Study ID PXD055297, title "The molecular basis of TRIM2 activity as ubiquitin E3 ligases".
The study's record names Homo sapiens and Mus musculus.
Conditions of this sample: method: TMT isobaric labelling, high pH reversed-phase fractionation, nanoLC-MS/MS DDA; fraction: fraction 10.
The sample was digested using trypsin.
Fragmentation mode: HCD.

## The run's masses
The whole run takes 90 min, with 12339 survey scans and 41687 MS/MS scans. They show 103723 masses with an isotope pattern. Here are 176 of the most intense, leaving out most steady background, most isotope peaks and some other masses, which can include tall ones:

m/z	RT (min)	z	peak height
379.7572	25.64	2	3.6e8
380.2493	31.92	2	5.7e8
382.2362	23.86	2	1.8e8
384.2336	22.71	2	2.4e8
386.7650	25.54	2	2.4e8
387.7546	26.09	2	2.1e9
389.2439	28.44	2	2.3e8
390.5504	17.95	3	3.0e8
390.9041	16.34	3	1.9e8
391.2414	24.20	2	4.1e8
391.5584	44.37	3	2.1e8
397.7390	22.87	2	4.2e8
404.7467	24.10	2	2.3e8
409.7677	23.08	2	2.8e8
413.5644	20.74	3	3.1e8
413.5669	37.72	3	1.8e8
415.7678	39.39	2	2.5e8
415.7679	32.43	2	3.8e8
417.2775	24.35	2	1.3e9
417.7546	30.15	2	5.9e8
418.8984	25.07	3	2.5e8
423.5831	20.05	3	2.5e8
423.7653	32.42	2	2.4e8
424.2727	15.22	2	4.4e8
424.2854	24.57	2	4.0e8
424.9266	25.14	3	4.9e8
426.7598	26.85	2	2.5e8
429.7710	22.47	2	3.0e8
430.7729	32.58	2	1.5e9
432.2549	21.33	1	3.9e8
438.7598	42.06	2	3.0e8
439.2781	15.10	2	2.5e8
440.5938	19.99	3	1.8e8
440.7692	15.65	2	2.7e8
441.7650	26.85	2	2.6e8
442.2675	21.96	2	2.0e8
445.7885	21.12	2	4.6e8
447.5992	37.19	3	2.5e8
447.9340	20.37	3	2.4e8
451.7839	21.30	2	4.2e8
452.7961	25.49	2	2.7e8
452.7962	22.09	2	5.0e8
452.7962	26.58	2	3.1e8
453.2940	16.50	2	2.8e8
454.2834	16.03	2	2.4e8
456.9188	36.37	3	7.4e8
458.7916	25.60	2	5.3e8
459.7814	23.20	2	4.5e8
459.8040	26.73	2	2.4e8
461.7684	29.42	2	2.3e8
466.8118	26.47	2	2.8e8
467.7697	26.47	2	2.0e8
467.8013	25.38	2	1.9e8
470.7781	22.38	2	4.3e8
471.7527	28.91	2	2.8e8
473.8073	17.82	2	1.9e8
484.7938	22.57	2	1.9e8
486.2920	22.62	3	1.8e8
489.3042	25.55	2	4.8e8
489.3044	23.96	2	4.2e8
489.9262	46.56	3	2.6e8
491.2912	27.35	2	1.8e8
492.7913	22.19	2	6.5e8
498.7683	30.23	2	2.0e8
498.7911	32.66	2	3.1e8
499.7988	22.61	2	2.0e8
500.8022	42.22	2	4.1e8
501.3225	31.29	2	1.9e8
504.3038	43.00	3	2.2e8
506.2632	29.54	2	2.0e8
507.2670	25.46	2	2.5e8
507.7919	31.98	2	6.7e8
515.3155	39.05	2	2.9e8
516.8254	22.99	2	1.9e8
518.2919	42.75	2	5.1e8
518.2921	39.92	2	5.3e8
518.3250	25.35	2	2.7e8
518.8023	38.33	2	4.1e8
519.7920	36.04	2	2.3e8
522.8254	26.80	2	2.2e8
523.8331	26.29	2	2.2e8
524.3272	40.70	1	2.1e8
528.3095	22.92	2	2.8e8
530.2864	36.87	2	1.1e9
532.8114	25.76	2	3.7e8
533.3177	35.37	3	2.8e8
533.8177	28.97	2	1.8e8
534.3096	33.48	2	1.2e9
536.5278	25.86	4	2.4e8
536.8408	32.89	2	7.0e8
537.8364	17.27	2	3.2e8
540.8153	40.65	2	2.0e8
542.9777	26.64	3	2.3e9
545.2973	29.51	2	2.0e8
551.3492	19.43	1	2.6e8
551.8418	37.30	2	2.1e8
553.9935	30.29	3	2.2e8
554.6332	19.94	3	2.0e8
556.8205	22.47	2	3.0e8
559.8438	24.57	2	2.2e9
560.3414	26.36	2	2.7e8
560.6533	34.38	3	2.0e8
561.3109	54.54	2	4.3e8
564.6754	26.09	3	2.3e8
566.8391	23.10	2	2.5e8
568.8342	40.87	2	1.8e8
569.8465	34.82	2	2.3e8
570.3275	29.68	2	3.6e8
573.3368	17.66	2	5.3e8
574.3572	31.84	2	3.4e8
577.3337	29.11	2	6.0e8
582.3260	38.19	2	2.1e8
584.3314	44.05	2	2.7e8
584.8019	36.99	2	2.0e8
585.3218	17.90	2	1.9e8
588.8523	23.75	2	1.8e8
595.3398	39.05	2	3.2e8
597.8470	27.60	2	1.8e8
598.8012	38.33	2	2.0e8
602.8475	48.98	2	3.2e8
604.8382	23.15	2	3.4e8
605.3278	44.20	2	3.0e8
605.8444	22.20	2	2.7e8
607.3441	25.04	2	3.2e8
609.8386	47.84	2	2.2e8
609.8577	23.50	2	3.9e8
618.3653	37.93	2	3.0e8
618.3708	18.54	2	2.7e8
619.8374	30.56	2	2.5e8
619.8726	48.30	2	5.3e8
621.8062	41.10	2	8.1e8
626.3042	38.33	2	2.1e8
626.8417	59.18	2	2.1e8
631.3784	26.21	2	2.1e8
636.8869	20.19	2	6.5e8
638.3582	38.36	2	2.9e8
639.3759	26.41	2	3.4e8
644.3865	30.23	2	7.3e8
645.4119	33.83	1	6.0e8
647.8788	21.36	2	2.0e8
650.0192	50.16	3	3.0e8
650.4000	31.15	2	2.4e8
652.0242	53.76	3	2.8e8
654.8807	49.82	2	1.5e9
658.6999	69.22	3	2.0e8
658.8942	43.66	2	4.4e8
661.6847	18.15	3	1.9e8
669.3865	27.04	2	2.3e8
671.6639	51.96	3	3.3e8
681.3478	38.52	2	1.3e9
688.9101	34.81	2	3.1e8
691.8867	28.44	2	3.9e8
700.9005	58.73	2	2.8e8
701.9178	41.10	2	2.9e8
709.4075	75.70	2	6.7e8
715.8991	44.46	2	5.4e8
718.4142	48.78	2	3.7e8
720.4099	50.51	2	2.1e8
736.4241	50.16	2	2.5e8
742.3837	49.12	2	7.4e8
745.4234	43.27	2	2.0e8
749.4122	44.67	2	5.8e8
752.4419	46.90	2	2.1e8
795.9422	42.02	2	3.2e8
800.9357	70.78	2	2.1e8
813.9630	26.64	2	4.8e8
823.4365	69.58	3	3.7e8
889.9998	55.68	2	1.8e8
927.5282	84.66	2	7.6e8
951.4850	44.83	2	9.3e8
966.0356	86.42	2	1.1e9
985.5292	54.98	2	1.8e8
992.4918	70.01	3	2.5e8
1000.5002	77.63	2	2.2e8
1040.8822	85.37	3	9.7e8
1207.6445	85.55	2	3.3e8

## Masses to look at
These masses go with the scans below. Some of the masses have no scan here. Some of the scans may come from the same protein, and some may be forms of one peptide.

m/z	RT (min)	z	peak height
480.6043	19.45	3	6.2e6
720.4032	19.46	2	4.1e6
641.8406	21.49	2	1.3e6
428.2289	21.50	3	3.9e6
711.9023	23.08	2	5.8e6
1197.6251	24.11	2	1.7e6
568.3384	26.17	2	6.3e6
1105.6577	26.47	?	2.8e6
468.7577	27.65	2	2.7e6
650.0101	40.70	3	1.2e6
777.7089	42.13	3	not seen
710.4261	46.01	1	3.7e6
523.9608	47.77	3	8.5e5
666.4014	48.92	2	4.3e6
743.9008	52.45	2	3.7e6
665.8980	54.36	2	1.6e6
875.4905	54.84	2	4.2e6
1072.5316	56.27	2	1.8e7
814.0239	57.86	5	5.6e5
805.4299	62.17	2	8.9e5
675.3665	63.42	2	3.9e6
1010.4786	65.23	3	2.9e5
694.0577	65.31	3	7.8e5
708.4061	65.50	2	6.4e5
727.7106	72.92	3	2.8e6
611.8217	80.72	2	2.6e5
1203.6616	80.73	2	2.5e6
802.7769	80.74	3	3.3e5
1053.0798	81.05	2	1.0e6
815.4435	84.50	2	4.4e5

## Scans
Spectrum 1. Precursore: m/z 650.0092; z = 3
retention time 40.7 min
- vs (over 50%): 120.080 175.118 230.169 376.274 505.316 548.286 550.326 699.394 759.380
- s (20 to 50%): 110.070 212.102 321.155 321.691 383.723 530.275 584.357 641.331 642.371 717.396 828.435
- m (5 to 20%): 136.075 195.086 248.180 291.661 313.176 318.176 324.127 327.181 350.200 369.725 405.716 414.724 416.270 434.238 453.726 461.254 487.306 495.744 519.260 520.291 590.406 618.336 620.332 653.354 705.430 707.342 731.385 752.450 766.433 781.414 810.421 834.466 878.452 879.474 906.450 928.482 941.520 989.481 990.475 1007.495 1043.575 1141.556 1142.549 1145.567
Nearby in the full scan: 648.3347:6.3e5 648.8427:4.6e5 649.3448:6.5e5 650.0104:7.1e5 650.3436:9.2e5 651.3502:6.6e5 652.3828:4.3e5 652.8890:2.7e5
Suggested sequence: [+229.1629]-GSSSPNFTLEGHEK[+229.1629] 0.99
Source protein: Coatomer subunit beta' (Copb2, O55029)
Interpreted peaks: 110.070 [Imm-H]; 120.080 [Imm-F]; 195.086 [int(GH)]; 212.102 [int(PN)]; 230.169 [cleaved tag]; 313.176 [y3-NH3^2]; 321.691 [y3^2]; 324.127 [int(EGH)]; 350.200 [y4^2]; 376.274 [y1]; 405.716 [y5-H2O^2]; 414.724 [y5^2]; 461.254 [b3]; 487.306 [y2-H2O]; 505.316 [y2]; 520.291 [a4]; 530.275 [b4-H2O]; 548.286 [b4]; 642.371 [y3]; 699.394 [y4]; 731.385 [a6]; 759.380 [b6]; 810.421 [y5-H2O]; 828.435 [y5]; 878.452 [a7]; 906.450 [b7]; 941.520 [y6]; 989.481 [b8-H2O]; 990.475 [b8-NH3]; 1007.495 [b8]

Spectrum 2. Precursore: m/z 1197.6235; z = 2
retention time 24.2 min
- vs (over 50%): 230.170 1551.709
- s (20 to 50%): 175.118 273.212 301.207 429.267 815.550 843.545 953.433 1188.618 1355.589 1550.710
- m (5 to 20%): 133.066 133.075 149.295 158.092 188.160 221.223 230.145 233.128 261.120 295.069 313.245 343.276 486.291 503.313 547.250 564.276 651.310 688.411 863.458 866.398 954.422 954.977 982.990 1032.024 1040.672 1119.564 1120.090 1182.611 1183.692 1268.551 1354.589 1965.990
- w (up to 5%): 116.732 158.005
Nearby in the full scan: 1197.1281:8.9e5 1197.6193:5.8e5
Suggested sequence: [+229.1629]-AQGK[+229.1629]PVSGQESSQSPYER picked at isotope +1 0.85
Source protein: Protein transport protein Sec31A (Sec31a, Q3UPL0)
Interpreted peaks: 158.092 [y1-NH3]; 175.118 [y1]; 230.170 [cleaved tag]; 273.212 [a1]; 301.207 [b1]; 429.267 [b2]; 486.291 [b3]; 547.250 [y4-NH3]; 564.276 [y4]; 651.310 [y5]; 815.550 [a4]; 843.545 [b4]; 863.458 [b13-NH3^2]; 866.398 [y7]; 953.433 [y8]; 982.990 [y16^2]; 1188.618 [prec-NH3^2]; 1354.589 [y12]; 1355.589 [y12 M+1]; 1550.710 [y14]; 1551.709 [y14 M+1]

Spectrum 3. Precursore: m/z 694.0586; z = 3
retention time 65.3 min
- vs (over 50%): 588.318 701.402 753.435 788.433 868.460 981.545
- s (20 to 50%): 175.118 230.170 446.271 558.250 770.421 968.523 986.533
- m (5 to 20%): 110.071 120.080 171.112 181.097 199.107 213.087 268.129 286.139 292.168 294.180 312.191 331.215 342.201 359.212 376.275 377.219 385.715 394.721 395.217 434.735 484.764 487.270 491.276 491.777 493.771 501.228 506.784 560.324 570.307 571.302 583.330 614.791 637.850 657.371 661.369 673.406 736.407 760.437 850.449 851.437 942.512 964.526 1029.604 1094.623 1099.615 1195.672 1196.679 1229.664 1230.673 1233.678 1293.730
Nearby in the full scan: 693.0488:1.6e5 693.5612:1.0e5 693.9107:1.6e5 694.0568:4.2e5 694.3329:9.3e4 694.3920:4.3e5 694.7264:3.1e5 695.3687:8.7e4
Suggested sequence: [+229.1629]-EQTLSPTIIN[+0.9840]GLHSIAR 0.99
Source protein: Protein transport protein Sec31A (Sec31a, Q3UPL0)
Interpreted peaks: 110.071 [Imm-H]; 171.112 [int(GL)]; 175.118 [y1]; 181.097 [int(PT-H2O)]; 199.107 [int(PT)]; 230.170 [cleaved tag]; 268.129 [int(SPT-H2O)]; 286.139 [int(SPT)]; 292.168 [y5^2]; 294.180 [int(PTI-H2O)]; 312.191 [int(PTI)]; 331.215 [a1]; 342.201 [int(IIN[+0.9840])]; 359.212 [b1]; 377.219 [y7^2]; 434.735 [y8^2]; 446.271 [y4]; 487.270 [b2]; 491.276 [y9^2]; 491.777 [y9^2 M+1]; 560.324 [a3]; 570.307 [b3-H2O]; 583.330 [y5]; 588.318 [b3]; 673.406 [a4]; 701.402 [b4]; 736.407 [y7-NH3]; 753.435 [y7]; 760.437 [a5]; 770.421 [b5-H2O]; 788.433 [b5]; 850.449 [y8-H2O]; 851.437 [y8-NH3]; 868.460 [y8]; 964.526 [y9-NH3]; 968.523 [b7-H2O]; 981.545 [y9]; 986.533 [b7]; 1094.623 [y10]; 1099.615 [b8]; 1195.672 [y11]; 1196.679 [y11 M+1]

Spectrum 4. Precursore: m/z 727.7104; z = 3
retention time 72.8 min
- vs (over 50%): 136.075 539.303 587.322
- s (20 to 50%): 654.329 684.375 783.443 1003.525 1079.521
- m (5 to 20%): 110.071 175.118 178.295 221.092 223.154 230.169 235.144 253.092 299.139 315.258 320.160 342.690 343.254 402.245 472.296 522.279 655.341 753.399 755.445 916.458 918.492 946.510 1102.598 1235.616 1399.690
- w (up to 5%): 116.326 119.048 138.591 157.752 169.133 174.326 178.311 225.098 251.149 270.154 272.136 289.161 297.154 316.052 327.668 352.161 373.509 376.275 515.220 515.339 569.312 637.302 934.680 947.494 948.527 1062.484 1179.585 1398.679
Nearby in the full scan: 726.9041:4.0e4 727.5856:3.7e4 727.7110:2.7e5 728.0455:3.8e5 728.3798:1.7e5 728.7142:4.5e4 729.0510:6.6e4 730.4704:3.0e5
Suggested sequence: [+229.1629]-IEDPVYGVYYVDHINR 0.99
Source protein: Membrane-associated guanylate kinase, WW and PDZ domain-containing protein 1 (Magi1, Q6RHR9)
Interpreted peaks: 110.071 [Imm-H]; 136.075 [Imm-Y]; 175.118 [y1]; 221.092 [int(YG)]; 223.154 [int(HI-CO)]; 225.098 [int(DH-CO)]; 230.169 [cleaved tag]; 251.149 [int(HI)]; 253.092 [int(DH)]; 270.154 [y4^2]; 272.136 [y2-NH3]; 289.161 [y2]; 315.258 [a1]; 320.160 [int(VYG)]; 327.668 [y5^2]; 343.254 [b1]; 352.161 [int(VDH)]; 402.245 [y3]; 472.296 [b2]; 515.220 [int(YVDH)]; 522.279 [y4-NH3]; 539.303 [y4]; 569.312 [b3-H2O]; 587.322 [b3]; 637.302 [y5-NH3]; 654.329 [y5]; 684.375 [b4]; 753.399 [y6]; 755.445 [a5]; 783.443 [b5]; 916.458 [y7]; 946.510 [b6]; 1003.525 [b7]; 1079.521 [y8]; 1102.598 [b8]; 1235.616 [y10]; 1398.679 [y11]

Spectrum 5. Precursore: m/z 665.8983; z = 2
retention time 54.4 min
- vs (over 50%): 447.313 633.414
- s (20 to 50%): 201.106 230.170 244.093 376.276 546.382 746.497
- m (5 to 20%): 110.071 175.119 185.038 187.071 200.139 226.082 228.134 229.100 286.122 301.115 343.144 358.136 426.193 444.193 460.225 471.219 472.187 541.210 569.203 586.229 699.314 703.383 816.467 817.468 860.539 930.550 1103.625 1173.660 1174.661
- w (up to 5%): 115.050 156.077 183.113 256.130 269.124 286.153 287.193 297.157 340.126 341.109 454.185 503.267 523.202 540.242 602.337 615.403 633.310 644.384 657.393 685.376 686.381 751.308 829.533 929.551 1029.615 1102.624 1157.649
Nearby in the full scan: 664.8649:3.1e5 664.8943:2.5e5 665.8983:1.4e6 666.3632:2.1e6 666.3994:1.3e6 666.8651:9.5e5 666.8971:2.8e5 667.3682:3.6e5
Suggested sequence: [+229.1629]-GSEVTLLVQR 0.90
Source protein: Membrane-associated guanylate kinase, WW and PDZ domain-containing protein 1 (Magi1, Q6RHR9)
Interpreted peaks: 175.119 [y1]; 230.170 [cleaved tag]; 286.153 [y2-NH3]; 287.193 [b1]; 503.267 [b3]; 602.337 [b4]; 685.376 [b5-H2O]; 703.383 [b5]; 816.467 [b6]; 929.551 [b7]

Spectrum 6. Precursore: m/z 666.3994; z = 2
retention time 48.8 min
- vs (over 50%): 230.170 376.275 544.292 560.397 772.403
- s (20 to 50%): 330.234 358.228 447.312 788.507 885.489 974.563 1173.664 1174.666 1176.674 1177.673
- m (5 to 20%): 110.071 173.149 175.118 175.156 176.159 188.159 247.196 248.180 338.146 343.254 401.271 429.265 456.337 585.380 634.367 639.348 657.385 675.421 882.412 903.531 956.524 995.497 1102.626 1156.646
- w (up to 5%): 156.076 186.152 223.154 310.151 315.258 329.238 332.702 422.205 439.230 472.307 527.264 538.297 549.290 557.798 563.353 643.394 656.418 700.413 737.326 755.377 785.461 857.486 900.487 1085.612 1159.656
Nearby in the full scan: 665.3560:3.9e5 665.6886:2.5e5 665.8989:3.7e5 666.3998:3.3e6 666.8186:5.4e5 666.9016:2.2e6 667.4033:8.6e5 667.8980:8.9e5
Suggested sequence: [+229.1629]-QADLDLAK[+229.1629] 0.99
Source protein: Sterol regulatory element-binding protein 2 (Srebf2, Q3U1N2)
Interpreted peaks: 230.170 [cleaved tag]; 330.234 [a1]; 358.228 [b1]; 376.275 [y1]; 401.271 [a2]; 429.265 [b2]; 447.312 [y2]; 527.264 [b3-NH3]; 544.292 [b3]; 560.397 [y3]; 675.421 [y4]; 755.377 [b5-NH3]; 772.403 [b5]; 788.507 [y5]; 885.489 [b6]; 903.531 [y6]; 956.524 [b7]; 974.563 [y7]

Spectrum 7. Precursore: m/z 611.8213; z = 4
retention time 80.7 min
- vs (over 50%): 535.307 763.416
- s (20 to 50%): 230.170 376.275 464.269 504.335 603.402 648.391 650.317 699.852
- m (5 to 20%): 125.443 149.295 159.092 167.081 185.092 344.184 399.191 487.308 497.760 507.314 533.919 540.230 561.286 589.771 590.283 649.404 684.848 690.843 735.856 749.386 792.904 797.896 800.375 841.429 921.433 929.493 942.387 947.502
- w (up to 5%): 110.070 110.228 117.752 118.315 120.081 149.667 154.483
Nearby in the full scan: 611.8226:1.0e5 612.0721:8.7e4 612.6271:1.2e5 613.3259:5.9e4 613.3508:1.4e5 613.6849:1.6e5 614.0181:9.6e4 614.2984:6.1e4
Suggested sequence: [+229.1629]-YAAIDPSVVSAEELEVQK[+229.1629] with a calcium ion in place of two protons (+37.947 Da); the site is not settled 0.90
Source protein: Maspardin (Spg21, Q9CQC8)
Interpreted peaks: 167.081 [int(PS-H2O)]; 185.092 [int(PS)]; 230.170 [cleaved tag]; 376.275 [y1]; 464.269 [b2]; 487.308 [y2-NH3]; 504.335 [y2]; 507.314 [a3]; 535.307 [b3]; 603.402 [y3]; 648.391 [b4]; 650.317 [y9^2]; 690.843 [y10-H2O^2]; 699.852 [y10^2]; 749.386 [y11^2]; 763.416 [b5]; 792.904 [y12^2]; 841.429 [y13^2]; 929.493 [b7-H2O]; 947.502 [b7]

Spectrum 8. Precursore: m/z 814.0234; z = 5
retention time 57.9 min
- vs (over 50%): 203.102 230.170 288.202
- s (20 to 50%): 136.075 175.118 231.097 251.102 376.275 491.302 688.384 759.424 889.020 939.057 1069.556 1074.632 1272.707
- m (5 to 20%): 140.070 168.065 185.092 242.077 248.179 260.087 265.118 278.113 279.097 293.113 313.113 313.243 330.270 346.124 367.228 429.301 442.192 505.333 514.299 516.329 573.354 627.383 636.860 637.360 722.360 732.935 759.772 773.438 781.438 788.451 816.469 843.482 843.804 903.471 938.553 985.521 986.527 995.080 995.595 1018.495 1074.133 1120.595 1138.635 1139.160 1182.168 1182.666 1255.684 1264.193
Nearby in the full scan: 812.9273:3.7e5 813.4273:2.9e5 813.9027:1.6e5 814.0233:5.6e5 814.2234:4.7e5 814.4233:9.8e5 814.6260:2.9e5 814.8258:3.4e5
Suggested sequence: TEDGSAK[+229.1629]AGSDYEYSEGTLVFK[+229.1629]PGETQK[+229.1629]DLR 0.90
Source protein: Sodium/calcium exchanger 2 (Slc8a2, Q8K596)
Interpreted peaks: 136.075 [Imm-Y]; 175.118 [y1]; 203.102 [a2]; 230.170 [cleaved tag]; 231.097 [b2]; 242.077 [int(DGS-H2O)]; 260.087 [int(DGS)]; 288.202 [y2]; 346.124 [b3]; 516.329 [int(SAK[+229.1629])]; 573.354 [int(GSAK[+229.1629])]; 636.860 [y9^2]; 637.360 [y9^2 M+1]; 788.451 [y17^3]; 889.020 [y11^2]; 938.553 [y12^2]; 939.057 [y12^2 M+1]; 1074.133 [y15^2]; 1074.632 [y15^2 M+1]; 1182.168 [y17^2]; 1182.666 [y17^2 M+1]; 1255.684 [y9-NH3]; 1272.707 [y9]

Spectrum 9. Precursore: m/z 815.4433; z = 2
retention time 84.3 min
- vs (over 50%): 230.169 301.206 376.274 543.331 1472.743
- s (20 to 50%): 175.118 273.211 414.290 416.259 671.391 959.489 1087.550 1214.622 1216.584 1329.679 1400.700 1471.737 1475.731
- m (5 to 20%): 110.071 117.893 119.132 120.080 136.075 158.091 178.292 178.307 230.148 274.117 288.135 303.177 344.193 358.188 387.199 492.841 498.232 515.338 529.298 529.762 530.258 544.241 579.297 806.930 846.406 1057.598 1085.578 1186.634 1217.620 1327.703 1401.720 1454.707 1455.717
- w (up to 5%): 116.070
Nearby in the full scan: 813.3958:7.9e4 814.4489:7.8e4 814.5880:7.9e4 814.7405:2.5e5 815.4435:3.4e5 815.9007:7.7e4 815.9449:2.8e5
Suggested sequence: [+229.1629]-ALEEERAGLEQR 0.50
Source protein: Caspase recruitment domain-containing protein 10 (Card10, P58660), if the peptide is right
Interpreted peaks: 158.091 [y1-NH3]; 175.118 [y1]; 230.169 [cleaved tag]; 273.211 [a1]; 301.206 [b1]; 303.177 [y2]; 414.290 [b2]; 515.338 [a3]; 543.331 [b3]; 806.930 [prec-NH3^2]; 1085.578 [b8]; 1087.550 [y9]; 1216.584 [y10]; 1327.703 [b10]; 1329.679 [y11]

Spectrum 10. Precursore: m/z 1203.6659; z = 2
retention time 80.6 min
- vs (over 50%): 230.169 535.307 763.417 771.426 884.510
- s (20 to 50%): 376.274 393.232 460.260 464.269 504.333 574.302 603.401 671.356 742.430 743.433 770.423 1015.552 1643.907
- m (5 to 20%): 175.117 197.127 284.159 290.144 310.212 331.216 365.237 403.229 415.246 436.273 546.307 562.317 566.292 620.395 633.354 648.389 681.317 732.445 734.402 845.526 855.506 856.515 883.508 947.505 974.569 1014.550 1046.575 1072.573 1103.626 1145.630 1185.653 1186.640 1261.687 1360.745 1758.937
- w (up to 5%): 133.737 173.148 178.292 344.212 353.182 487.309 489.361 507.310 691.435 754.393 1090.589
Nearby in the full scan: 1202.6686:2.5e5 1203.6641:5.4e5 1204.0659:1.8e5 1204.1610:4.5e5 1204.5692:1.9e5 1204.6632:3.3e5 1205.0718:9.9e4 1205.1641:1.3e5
Relative to scan 7, this peptide measures about 37.94 Da lighter. Shared peaks include that scan's b2, b3, b4, b5, b7, y1, y2 and y3.
Suggested sequence: [+229.1629]-YAAIDPSVVSAEELEVQK[+229.1629] 0.99
Source protein: Maspardin (Spg21, Q9CQC8)
Interpreted peaks: 230.169 [cleaved tag]; 284.159 [int(PSV)]; 365.237 [a1]; 376.274 [y1]; 393.232 [b1]; 436.273 [a2]; 464.269 [b2]; 487.309 [y2-NH3]; 504.333 [y2]; 507.310 [a3]; 535.307 [b3]; 603.401 [y3]; 620.395 [a4]; 648.389 [b4]; 732.445 [y4]; 763.417 [b5]; 845.526 [y5]; 947.505 [b7]; 974.569 [y6]; 1046.575 [b8]; 1103.626 [y7]; 1145.630 [b9]; 1261.687 [y9]; 1360.745 [y10]; 1643.907 [y13]; 1758.937 [y14]

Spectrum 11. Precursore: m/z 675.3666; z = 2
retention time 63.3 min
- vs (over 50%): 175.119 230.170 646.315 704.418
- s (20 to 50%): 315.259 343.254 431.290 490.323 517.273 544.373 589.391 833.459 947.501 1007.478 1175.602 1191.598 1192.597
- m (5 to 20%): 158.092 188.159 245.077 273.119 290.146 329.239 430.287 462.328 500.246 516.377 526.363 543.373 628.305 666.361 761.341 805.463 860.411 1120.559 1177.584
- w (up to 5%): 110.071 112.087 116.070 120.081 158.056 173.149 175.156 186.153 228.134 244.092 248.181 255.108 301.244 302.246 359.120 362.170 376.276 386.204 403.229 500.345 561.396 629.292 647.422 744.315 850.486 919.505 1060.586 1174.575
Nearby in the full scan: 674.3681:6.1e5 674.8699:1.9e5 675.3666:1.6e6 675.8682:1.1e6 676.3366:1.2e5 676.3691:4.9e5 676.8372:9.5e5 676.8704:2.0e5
Suggested sequence: [+229.1629]-LFVDENLDR 0.99
Source protein: Nucleolar protein 4-like (Nol4l, Q6DIB4) (or a close relative)
Interpreted peaks: 112.087 [Imm-R-NH3]; 120.081 [Imm-F]; 158.092 [y1-NH3]; 175.119 [y1]; 228.134 [int(NL)]; 230.170 [cleaved tag]; 244.092 [int(EN)]; 245.077 [int(DE)]; 273.119 [y2-NH3]; 290.146 [y2]; 315.259 [a1]; 343.254 [b1]; 359.120 [int(DEN)]; 362.170 [int(FVD)]; 386.204 [y3-NH3]; 403.229 [y3]; 462.328 [a2]; 490.323 [b2]; 500.246 [y4-NH3]; 517.273 [y4]; 561.396 [a3]; 589.391 [b3]; 628.305 [y5-H2O]; 629.292 [y5-NH3]; 646.315 [y5]; 666.361 [prec-H2O^2]; 704.418 [b4]; 744.315 [y6-NH3]; 761.341 [y6]; 805.463 [a5]; 833.459 [b5]; 860.411 [y7]; 919.505 [a6]; 947.501 [b6]; 1007.478 [y8]; 1060.586 [b7]

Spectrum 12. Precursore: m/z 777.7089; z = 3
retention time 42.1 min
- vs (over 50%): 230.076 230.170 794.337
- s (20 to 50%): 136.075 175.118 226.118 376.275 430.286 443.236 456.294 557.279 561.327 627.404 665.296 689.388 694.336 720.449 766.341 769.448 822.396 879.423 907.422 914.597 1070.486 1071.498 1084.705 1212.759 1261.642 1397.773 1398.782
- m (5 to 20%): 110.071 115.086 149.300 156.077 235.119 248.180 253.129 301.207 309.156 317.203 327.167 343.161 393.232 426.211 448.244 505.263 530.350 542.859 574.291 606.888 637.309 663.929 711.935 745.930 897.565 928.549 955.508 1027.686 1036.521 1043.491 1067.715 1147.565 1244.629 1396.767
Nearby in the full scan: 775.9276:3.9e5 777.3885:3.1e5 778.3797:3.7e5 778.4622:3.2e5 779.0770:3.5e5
Suggested sequence: [+229.1629]-MGSC[+57.0215]EIYPQTIQHNPNGR 0.99
Source protein: Coatomer subunit beta' (Copb2, O55029)
Interpreted peaks: 110.071 [Imm-H]; 136.075 [Imm-Y]; 175.118 [y1]; 230.170 [cleaved tag]; 309.156 [int(PQT-H2O)]; 327.167 [int(PQT)]; 426.211 [y4-NH3]; 443.236 [y4]; 505.263 [b3]; 557.279 [y5]; 665.296 [b4]; 694.336 [y6]; 766.341 [a5]; 794.337 [b5]; 822.396 [y7]; 879.423 [a6]; 907.422 [b6]; 1036.521 [y9]; 1070.486 [b7]; 1071.498 [b7 M+1]; 1147.565 [y10-NH3]; 1261.642 [y11]

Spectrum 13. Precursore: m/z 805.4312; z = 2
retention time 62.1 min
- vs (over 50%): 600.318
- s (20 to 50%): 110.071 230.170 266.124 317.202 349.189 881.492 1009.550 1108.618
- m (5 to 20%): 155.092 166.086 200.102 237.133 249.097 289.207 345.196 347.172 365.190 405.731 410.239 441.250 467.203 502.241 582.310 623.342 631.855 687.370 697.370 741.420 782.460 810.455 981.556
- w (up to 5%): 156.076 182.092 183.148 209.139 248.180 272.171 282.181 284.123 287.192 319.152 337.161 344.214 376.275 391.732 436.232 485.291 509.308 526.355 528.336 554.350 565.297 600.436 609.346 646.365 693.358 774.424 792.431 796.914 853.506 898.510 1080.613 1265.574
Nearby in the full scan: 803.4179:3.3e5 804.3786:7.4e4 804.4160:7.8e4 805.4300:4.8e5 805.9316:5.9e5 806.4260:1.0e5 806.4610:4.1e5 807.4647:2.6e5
Suggested sequence: [+229.1629]-SPADPIAQVHQAF 0.99
Source protein: Sterol regulatory element-binding protein 2 (Srebf2, Q3U1N2)
Interpreted peaks: 110.071 [Imm-H]; 166.086 [y1]; 200.102 [int(AQ)]; 209.139 [int(VH-CO)]; 230.170 [cleaved tag]; 237.133 [int(VH)]; 266.124 [int(HQ)]; 282.181 [int(PIA)]; 284.123 [int(PAD)]; 289.207 [a1]; 317.202 [b1]; 337.161 [int(HQA)]; 347.172 [y3-H2O]; 365.190 [y6^2]; 410.239 [int(PIAQ)]; 436.232 [int(AQVH)]; 485.291 [b3]; 502.241 [y4]; 509.308 [int(PIAQV)]; 565.297 [int(PADPIA)]; 582.310 [b4-H2O]; 600.318 [b4]; 623.342 [b10^2]; 646.365 [int(PIAQVH)]; 687.370 [b11^2]; 697.370 [b5]; 782.460 [a6]; 796.914 [prec-NH3^2]; 810.455 [b6]; 881.492 [b7]; 981.556 [a8]; 1009.550 [b8]; 1108.618 [b9]

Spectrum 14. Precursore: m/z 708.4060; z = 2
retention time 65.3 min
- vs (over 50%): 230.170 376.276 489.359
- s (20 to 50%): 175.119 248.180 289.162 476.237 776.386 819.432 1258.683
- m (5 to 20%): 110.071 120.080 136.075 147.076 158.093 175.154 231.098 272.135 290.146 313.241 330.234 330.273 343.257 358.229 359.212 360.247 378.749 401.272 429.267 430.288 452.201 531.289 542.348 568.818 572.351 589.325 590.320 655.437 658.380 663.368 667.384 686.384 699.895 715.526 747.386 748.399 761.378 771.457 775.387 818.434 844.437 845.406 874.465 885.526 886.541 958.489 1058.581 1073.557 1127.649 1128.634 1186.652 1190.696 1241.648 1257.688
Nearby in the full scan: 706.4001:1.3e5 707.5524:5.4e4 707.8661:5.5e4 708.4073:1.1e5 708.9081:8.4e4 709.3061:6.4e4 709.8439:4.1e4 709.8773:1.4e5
Suggested sequence: [+229.1629]-QALLTELENR 0.99
Source protein: Protein salvador homolog 1 (Sav1, Q8VEB2)
Interpreted peaks: 158.093 [y1-NH3]; 175.119 [y1]; 230.170 [cleaved tag]; 272.135 [y2-NH3]; 289.162 [y2]; 330.234 [a1]; 358.229 [b1]; 401.272 [a2]; 429.267 [b2]; 531.289 [y4]; 542.348 [b3]; 655.437 [b4]; 699.895 [prec-NH3^2]; 761.378 [y6]; 874.465 [y7]; 885.526 [b6]; 1058.581 [y9]; 1127.649 [b8]

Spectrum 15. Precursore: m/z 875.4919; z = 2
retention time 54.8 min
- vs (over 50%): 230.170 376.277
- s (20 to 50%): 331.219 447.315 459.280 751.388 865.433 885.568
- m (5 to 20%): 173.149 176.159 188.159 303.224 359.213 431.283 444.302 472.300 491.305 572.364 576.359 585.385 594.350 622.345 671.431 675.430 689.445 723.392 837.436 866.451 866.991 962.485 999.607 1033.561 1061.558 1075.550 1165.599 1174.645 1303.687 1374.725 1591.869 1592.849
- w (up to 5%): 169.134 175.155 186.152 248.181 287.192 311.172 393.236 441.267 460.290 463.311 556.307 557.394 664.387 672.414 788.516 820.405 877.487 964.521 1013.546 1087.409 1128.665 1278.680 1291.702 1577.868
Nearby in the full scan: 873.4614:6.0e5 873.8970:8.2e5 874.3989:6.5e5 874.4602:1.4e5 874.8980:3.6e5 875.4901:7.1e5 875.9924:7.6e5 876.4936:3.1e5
Suggested sequence: [+229.1629]-TQYENPVLEAK[+229.1629] 0.99
Source protein: Membrane-associated guanylate kinase, WW and PDZ domain-containing protein 1 (Magi1, Q6RHR9)
Interpreted peaks: 230.170 [cleaved tag]; 303.224 [a1]; 311.172 [int(NPV)]; 331.219 [b1]; 376.277 [y1]; 431.283 [a2]; 441.267 [b2-H2O]; 447.315 [y2]; 459.280 [b2]; 491.305 [y7-H2O^2]; 556.307 [y8-NH3^2]; 576.359 [y3]; 594.350 [a3]; 622.345 [b3]; 671.431 [y4-H2O]; 672.414 [y4-NH3]; 689.445 [y4]; 723.392 [a4]; 751.388 [b4]; 788.516 [y5]; 837.436 [a5]; 865.433 [b5]; 866.991 [prec-NH3^2]; 885.568 [y6]; 962.485 [b6]; 999.607 [y7]; 1033.561 [a7]; 1061.558 [b7]; 1128.665 [y8]; 1174.645 [b8]; 1291.702 [y9]; 1303.687 [b9]; 1374.725 [b10]

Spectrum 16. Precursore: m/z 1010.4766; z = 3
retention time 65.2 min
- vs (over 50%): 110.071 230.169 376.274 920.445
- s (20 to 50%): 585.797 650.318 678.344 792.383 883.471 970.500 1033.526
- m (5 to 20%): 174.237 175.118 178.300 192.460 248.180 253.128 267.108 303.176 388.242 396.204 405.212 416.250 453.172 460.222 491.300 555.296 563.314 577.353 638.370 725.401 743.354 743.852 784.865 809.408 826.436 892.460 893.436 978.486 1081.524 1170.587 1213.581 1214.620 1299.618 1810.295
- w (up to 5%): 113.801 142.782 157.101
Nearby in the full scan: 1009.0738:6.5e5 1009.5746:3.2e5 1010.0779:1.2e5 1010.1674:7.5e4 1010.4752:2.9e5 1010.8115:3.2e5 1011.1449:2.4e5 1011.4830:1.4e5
Suggested sequence: [+229.1629]-WFDNQIHEADTTEDQSGTSFDK[+229.1629] 0.99
Source protein: Sodium/potassium-transporting ATPase subunit alpha-3 (Atp1a3, Q6PIC6)
Interpreted peaks: 110.071 [Imm-H]; 230.169 [cleaved tag]; 267.108 [int(HE)]; 376.274 [y1]; 405.212 [y5-NH3^2]; 416.250 [b1]; 453.172 [int(HEAD)]; 491.300 [y2]; 563.314 [b2]; 585.797 [b7^2]; 638.370 [y3]; 650.318 [b8^2]; 678.344 [b3]; 725.401 [y4]; 743.354 [b10^2]; 743.852 [b10^2 M+1]; 784.865 [b11-H2O^2]; 792.383 [b4]; 883.471 [y6]; 920.445 [b5]; 970.500 [y7]; 1033.526 [b6]; 1081.524 [y8-NH3]; 1170.587 [b7]; 1213.581 [y9]; 1299.618 [b8]

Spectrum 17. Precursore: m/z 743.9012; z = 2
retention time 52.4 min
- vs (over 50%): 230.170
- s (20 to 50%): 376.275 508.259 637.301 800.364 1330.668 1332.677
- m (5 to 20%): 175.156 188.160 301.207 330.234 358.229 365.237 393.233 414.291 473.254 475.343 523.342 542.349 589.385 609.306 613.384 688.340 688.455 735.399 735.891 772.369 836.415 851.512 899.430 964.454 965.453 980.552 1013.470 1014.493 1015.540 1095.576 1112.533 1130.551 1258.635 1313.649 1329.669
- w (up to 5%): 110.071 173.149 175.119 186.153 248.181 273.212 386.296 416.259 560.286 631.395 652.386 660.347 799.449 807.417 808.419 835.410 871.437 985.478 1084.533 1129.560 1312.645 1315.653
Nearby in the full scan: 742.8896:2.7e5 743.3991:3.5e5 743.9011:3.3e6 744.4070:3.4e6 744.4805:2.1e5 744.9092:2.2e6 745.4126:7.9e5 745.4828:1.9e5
Suggested sequence: [+229.1629]-QDSQFEFK[+229.1629] 0.99
Source protein: Membrane-associated guanylate kinase, WW and PDZ domain-containing protein 1 (Magi1, Q6RHR9)
Interpreted peaks: 230.170 [cleaved tag]; 330.234 [a1]; 358.229 [b1]; 376.275 [y1]; 473.254 [b2]; 523.342 [y2]; 560.286 [b3]; 652.386 [y3]; 660.347 [a4]; 688.340 [b4]; 799.449 [y4]; 807.417 [a5]; 835.410 [b5]; 964.454 [b6]; 1112.533 [y7-NH3]; 1129.560 [y7]
Probably co-isolated: [+229.1629]-YDEYVNVK[+229.1629], 2+, precursor 744.41. Ions: 475.343 [y2]; 508.259 [b2]; 589.385 [y3]; 637.301 [b3]; 688.455 [y4]; 800.364 [b4]; 851.512 [y5]; 899.430 [b5]; 980.552 [y6]; 1013.470 [b6]

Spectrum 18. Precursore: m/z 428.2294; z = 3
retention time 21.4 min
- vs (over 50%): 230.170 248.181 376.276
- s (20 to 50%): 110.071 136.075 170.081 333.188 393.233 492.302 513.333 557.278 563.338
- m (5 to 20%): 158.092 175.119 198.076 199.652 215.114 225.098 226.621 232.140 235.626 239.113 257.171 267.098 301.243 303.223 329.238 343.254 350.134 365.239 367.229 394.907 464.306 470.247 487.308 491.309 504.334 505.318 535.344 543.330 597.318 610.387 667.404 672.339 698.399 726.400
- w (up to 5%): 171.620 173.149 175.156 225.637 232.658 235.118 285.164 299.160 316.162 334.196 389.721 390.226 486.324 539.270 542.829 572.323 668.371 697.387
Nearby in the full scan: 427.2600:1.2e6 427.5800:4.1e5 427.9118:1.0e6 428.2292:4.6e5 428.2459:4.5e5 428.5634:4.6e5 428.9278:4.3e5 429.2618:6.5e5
Suggested sequence: [+229.1629]-YVAYSHTGR 0.99
Source protein: Endoplasmic reticulum-Golgi intermediate compartment protein 1 (Ergic1, Q9DC16)
Interpreted peaks: 110.071 [Imm-H]; 136.075 [Imm-Y]; 158.092 [y1-NH3]; 175.119 [y1]; 215.114 [y2-NH3]; 225.098 [int(SH)]; 226.621 [y4-H2O^2]; 230.170 [cleaved tag]; 232.140 [y2]; 235.626 [y4^2]; 239.113 [int(HT)]; 316.162 [y3-NH3]; 333.188 [y3]; 365.239 [a1]; 393.233 [b1]; 464.306 [a2]; 470.247 [y4]; 492.302 [b2]; 535.344 [a3]; 539.270 [y5-H2O]; 557.278 [y5]; 563.338 [b3]; 726.400 [b4]

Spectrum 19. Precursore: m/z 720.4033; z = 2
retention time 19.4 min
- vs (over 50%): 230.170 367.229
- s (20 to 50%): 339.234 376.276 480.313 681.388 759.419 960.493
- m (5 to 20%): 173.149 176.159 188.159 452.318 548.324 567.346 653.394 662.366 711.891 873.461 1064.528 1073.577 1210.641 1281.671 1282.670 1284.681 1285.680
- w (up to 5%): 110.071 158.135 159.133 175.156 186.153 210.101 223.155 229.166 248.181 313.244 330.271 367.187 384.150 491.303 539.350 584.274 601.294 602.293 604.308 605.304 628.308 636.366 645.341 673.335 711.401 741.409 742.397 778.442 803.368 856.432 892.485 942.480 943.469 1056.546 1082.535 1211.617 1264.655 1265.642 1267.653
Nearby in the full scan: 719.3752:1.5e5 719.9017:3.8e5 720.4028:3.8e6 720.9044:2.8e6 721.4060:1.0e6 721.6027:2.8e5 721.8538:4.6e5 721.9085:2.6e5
Suggested sequence: [+229.1629]-HISNPNGDK[+229.1629] 0.99
Source protein: Actin-related protein 2/3 complex subunit 2 (Arpc2, Q9CVB6)
Interpreted peaks: 110.071 [Imm-H]; 230.170 [cleaved tag]; 339.234 [a1]; 367.229 [b1]; 376.276 [y1]; 384.150 [int(PNGD)]; 452.318 [a2]; 480.313 [b2]; 491.303 [y2]; 539.350 [a3]; 548.324 [y3]; 567.346 [b3]; 645.341 [y4-NH3]; 653.394 [a4]; 662.366 [y4]; 681.388 [b4]; 711.401 [prec-H2O^2]; 711.891 [prec-NH3^2]; 741.409 [y5-H2O]; 742.397 [y5-NH3]; 759.419 [y5]; 778.442 [b5]; 856.432 [y6-NH3]; 873.461 [y6]; 892.485 [b6]; 942.480 [y7-H2O]; 943.469 [y7-NH3]; 960.493 [y7]; 1056.546 [y8-NH3]; 1064.528 [b8]; 1073.577 [y8]

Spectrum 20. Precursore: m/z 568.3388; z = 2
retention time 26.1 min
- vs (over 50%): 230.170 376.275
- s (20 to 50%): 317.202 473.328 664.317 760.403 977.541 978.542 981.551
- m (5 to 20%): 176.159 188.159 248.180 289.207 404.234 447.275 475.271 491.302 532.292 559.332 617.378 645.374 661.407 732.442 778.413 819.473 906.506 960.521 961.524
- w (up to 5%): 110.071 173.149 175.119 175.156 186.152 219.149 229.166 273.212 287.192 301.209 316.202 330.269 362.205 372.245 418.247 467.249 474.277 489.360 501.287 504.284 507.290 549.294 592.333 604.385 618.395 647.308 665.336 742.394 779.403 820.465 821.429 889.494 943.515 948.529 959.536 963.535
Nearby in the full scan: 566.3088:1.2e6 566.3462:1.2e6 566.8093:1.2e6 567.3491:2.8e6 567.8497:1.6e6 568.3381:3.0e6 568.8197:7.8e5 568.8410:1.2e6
Suggested sequence: [+229.1629]-SSAGLDK[+229.1629] 0.99
Source protein: Inositol-3-phosphate synthase 1 (Isyna1, Q9JHU9) (or a close relative)
Interpreted peaks: 230.170 [cleaved tag]; 289.207 [a1]; 317.202 [b1]; 376.275 [y1]; 404.234 [b2]; 447.275 [a3]; 474.277 [y2-NH3]; 475.271 [b3]; 491.302 [y2]; 532.292 [b4]; 559.332 [prec-H2O^2]; 604.385 [y3]; 617.378 [a5]; 645.374 [b5]; 661.407 [y4]; 732.442 [y5]; 742.394 [b6-H2O]; 760.403 [b6]; 819.473 [y6]

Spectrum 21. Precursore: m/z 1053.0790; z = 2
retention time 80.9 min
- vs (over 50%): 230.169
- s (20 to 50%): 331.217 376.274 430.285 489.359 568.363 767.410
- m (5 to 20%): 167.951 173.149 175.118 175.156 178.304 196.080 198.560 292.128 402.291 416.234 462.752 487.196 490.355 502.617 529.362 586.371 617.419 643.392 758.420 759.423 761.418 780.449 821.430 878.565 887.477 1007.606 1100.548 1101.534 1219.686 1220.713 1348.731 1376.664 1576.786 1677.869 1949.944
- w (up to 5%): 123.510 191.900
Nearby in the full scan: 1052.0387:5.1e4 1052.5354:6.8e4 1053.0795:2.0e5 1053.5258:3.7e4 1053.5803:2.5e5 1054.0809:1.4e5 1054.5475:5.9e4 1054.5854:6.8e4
Suggested sequence: [+229.1629]-TVVGGDEPDEFLQIK[+229.1629] 0.99
Source protein: Membrane-associated guanylate kinase, WW and PDZ domain-containing protein 1 (Magi1, Q6RHR9)
Interpreted peaks: 230.169 [cleaved tag]; 331.217 [b1]; 376.274 [y1]; 402.291 [a2]; 430.285 [b2]; 489.359 [y2]; 529.362 [b3]; 568.363 [b4-H2O]; 586.371 [b4]; 617.419 [y3]; 643.392 [b5]; 758.420 [b6]; 887.477 [b7]; 1576.786 [y12]

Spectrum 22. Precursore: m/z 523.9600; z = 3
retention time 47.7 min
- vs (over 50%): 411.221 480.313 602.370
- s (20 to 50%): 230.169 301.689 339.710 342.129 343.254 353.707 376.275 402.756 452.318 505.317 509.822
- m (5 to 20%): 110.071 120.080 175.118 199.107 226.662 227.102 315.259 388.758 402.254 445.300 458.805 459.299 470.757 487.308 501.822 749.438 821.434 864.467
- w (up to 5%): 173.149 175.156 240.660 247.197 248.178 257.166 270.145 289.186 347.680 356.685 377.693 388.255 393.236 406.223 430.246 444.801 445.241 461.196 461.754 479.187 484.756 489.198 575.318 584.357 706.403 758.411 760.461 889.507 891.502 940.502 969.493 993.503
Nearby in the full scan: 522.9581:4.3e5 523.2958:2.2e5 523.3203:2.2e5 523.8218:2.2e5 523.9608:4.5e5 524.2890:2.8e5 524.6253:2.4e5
Suggested sequence: [+229.1629]-LHPEDFPEK[+229.1629] 0.99
Source protein: NADH dehydrogenase [ubiquinone] 1 subunit C2 (Ndufc2, Q9CQ54)
Interpreted peaks: 110.071 [Imm-H]; 120.080 [Imm-F]; 199.107 [int(PE-CO)]; 227.102 [int(PE)]; 230.169 [cleaved tag]; 240.660 [b2^2]; 289.186 [b3^2]; 301.689 [y3^2]; 315.259 [a1]; 342.129 [int(PED)]; 343.254 [b1]; 353.707 [b4^2]; 376.275 [y1]; 411.221 [b5^2]; 452.318 [a2]; 479.187 [int(HPED)]; 480.313 [b2]; 484.756 [b6^2]; 487.308 [y2-H2O]; 489.198 [int(PEDF)]; 505.317 [y2]; 584.357 [y3-H2O]; 602.370 [y3]; 706.403 [b4]; 749.438 [y4]; 821.434 [b5]; 864.467 [y5]; 993.503 [y6]

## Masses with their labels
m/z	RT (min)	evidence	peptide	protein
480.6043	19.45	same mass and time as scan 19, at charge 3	[+229.1629]-HISNPNGDK[+229.1629]	Arpc2
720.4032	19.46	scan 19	[+229.1629]-HISNPNGDK[+229.1629]	Arpc2
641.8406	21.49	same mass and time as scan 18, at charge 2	[+229.1629]-YVAYSHTGR	Ergic1
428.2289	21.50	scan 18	[+229.1629]-YVAYSHTGR	Ergic1
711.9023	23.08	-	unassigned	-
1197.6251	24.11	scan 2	[+229.1629]-AQGK[+229.1629]PVSGQESSQSPYER picked at isotope +1	Sec31a
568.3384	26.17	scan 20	[+229.1629]-SSAGLDK[+229.1629]	Isyna1 (or a close relative)
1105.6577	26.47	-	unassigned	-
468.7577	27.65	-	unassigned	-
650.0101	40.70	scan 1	[+229.1629]-GSSSPNFTLEGHEK[+229.1629]	Copb2
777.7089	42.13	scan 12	[+229.1629]-MGSC[+57.0215]EIYPQTIQHNPNGR	Copb2
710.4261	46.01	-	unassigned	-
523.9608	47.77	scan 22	[+229.1629]-LHPEDFPEK[+229.1629]	Ndufc2
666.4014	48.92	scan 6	[+229.1629]-QADLDLAK[+229.1629]	Srebf2
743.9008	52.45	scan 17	[+229.1629]-QDSQFEFK[+229.1629]	Magi1
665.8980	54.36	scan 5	[+229.1629]-GSEVTLLVQR	Magi1
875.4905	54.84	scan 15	[+229.1629]-TQYENPVLEAK[+229.1629]	Magi1
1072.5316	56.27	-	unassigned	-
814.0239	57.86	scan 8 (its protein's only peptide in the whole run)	TEDGSAK[+229.1629]AGSDYEYSEGTLVFK[+229.1629]PGETQK[+229.1629]DLR	Slc8a2 (rests on one peptide)
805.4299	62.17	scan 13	[+229.1629]-SPADPIAQVHQAF	Srebf2
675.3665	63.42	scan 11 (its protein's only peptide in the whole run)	[+229.1629]-LFVDENLDR	Nol4l (or a close relative) (rests on one peptide)
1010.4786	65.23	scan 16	[+229.1629]-WFDNQIHEADTTEDQSGTSFDK[+229.1629]	Atp1a3
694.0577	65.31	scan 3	[+229.1629]-EQTLSPTIIN[+0.9840]GLHSIAR	Sec31a
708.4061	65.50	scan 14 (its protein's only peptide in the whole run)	[+229.1629]-QALLTELENR	Sav1 (rests on one peptide)
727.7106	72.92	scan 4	[+229.1629]-IEDPVYGVYYVDHINR	Magi1
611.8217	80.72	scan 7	[+229.1629]-YAAIDPSVVSAEELEVQK[+229.1629] plus a calcium ion in place of two protons (+37.947 Da), site not determined	Spg21
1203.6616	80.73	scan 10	[+229.1629]-YAAIDPSVVSAEELEVQK[+229.1629]	Spg21
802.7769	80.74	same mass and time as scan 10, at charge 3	[+229.1629]-YAAIDPSVVSAEELEVQK[+229.1629]	Spg21
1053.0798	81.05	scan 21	[+229.1629]-TVVGGDEPDEFLQIK[+229.1629]	Magi1
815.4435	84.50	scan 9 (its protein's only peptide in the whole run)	[+229.1629]-ALEEERAGLEQR (uncertain)	Card10, if the peptide is right (rests on one peptide)

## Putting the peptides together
- Scans 1 and 12: 2 peptides of Coatomer subunit beta' (Copb2, O55029). These scans cover residues 173-186 and 348-365 of its 905 residues.
- Scans 2 and 3: 2 peptides of Protein transport protein Sec31A (Sec31a, Q3UPL0). These scans cover residues 788-805 and 1169-1185 of its 1230 residues.
- Scans 4, 5, 15, 17 and 21: 5 peptides of Membrane-associated guanylate kinase, WW and PDZ domain-containing protein 1 (Magi1, Q6RHR9). These scans cover residues 368-383, 385-395, 477-491, 704-713 and 1113-1120 of its 1471 residues.
- Scans 6 and 13: 2 peptides of Sterol regulatory element-binding protein 2 (Srebf2, Q3U1N2). These scans cover residues 569-576 and 780-792 of its 1130 residues.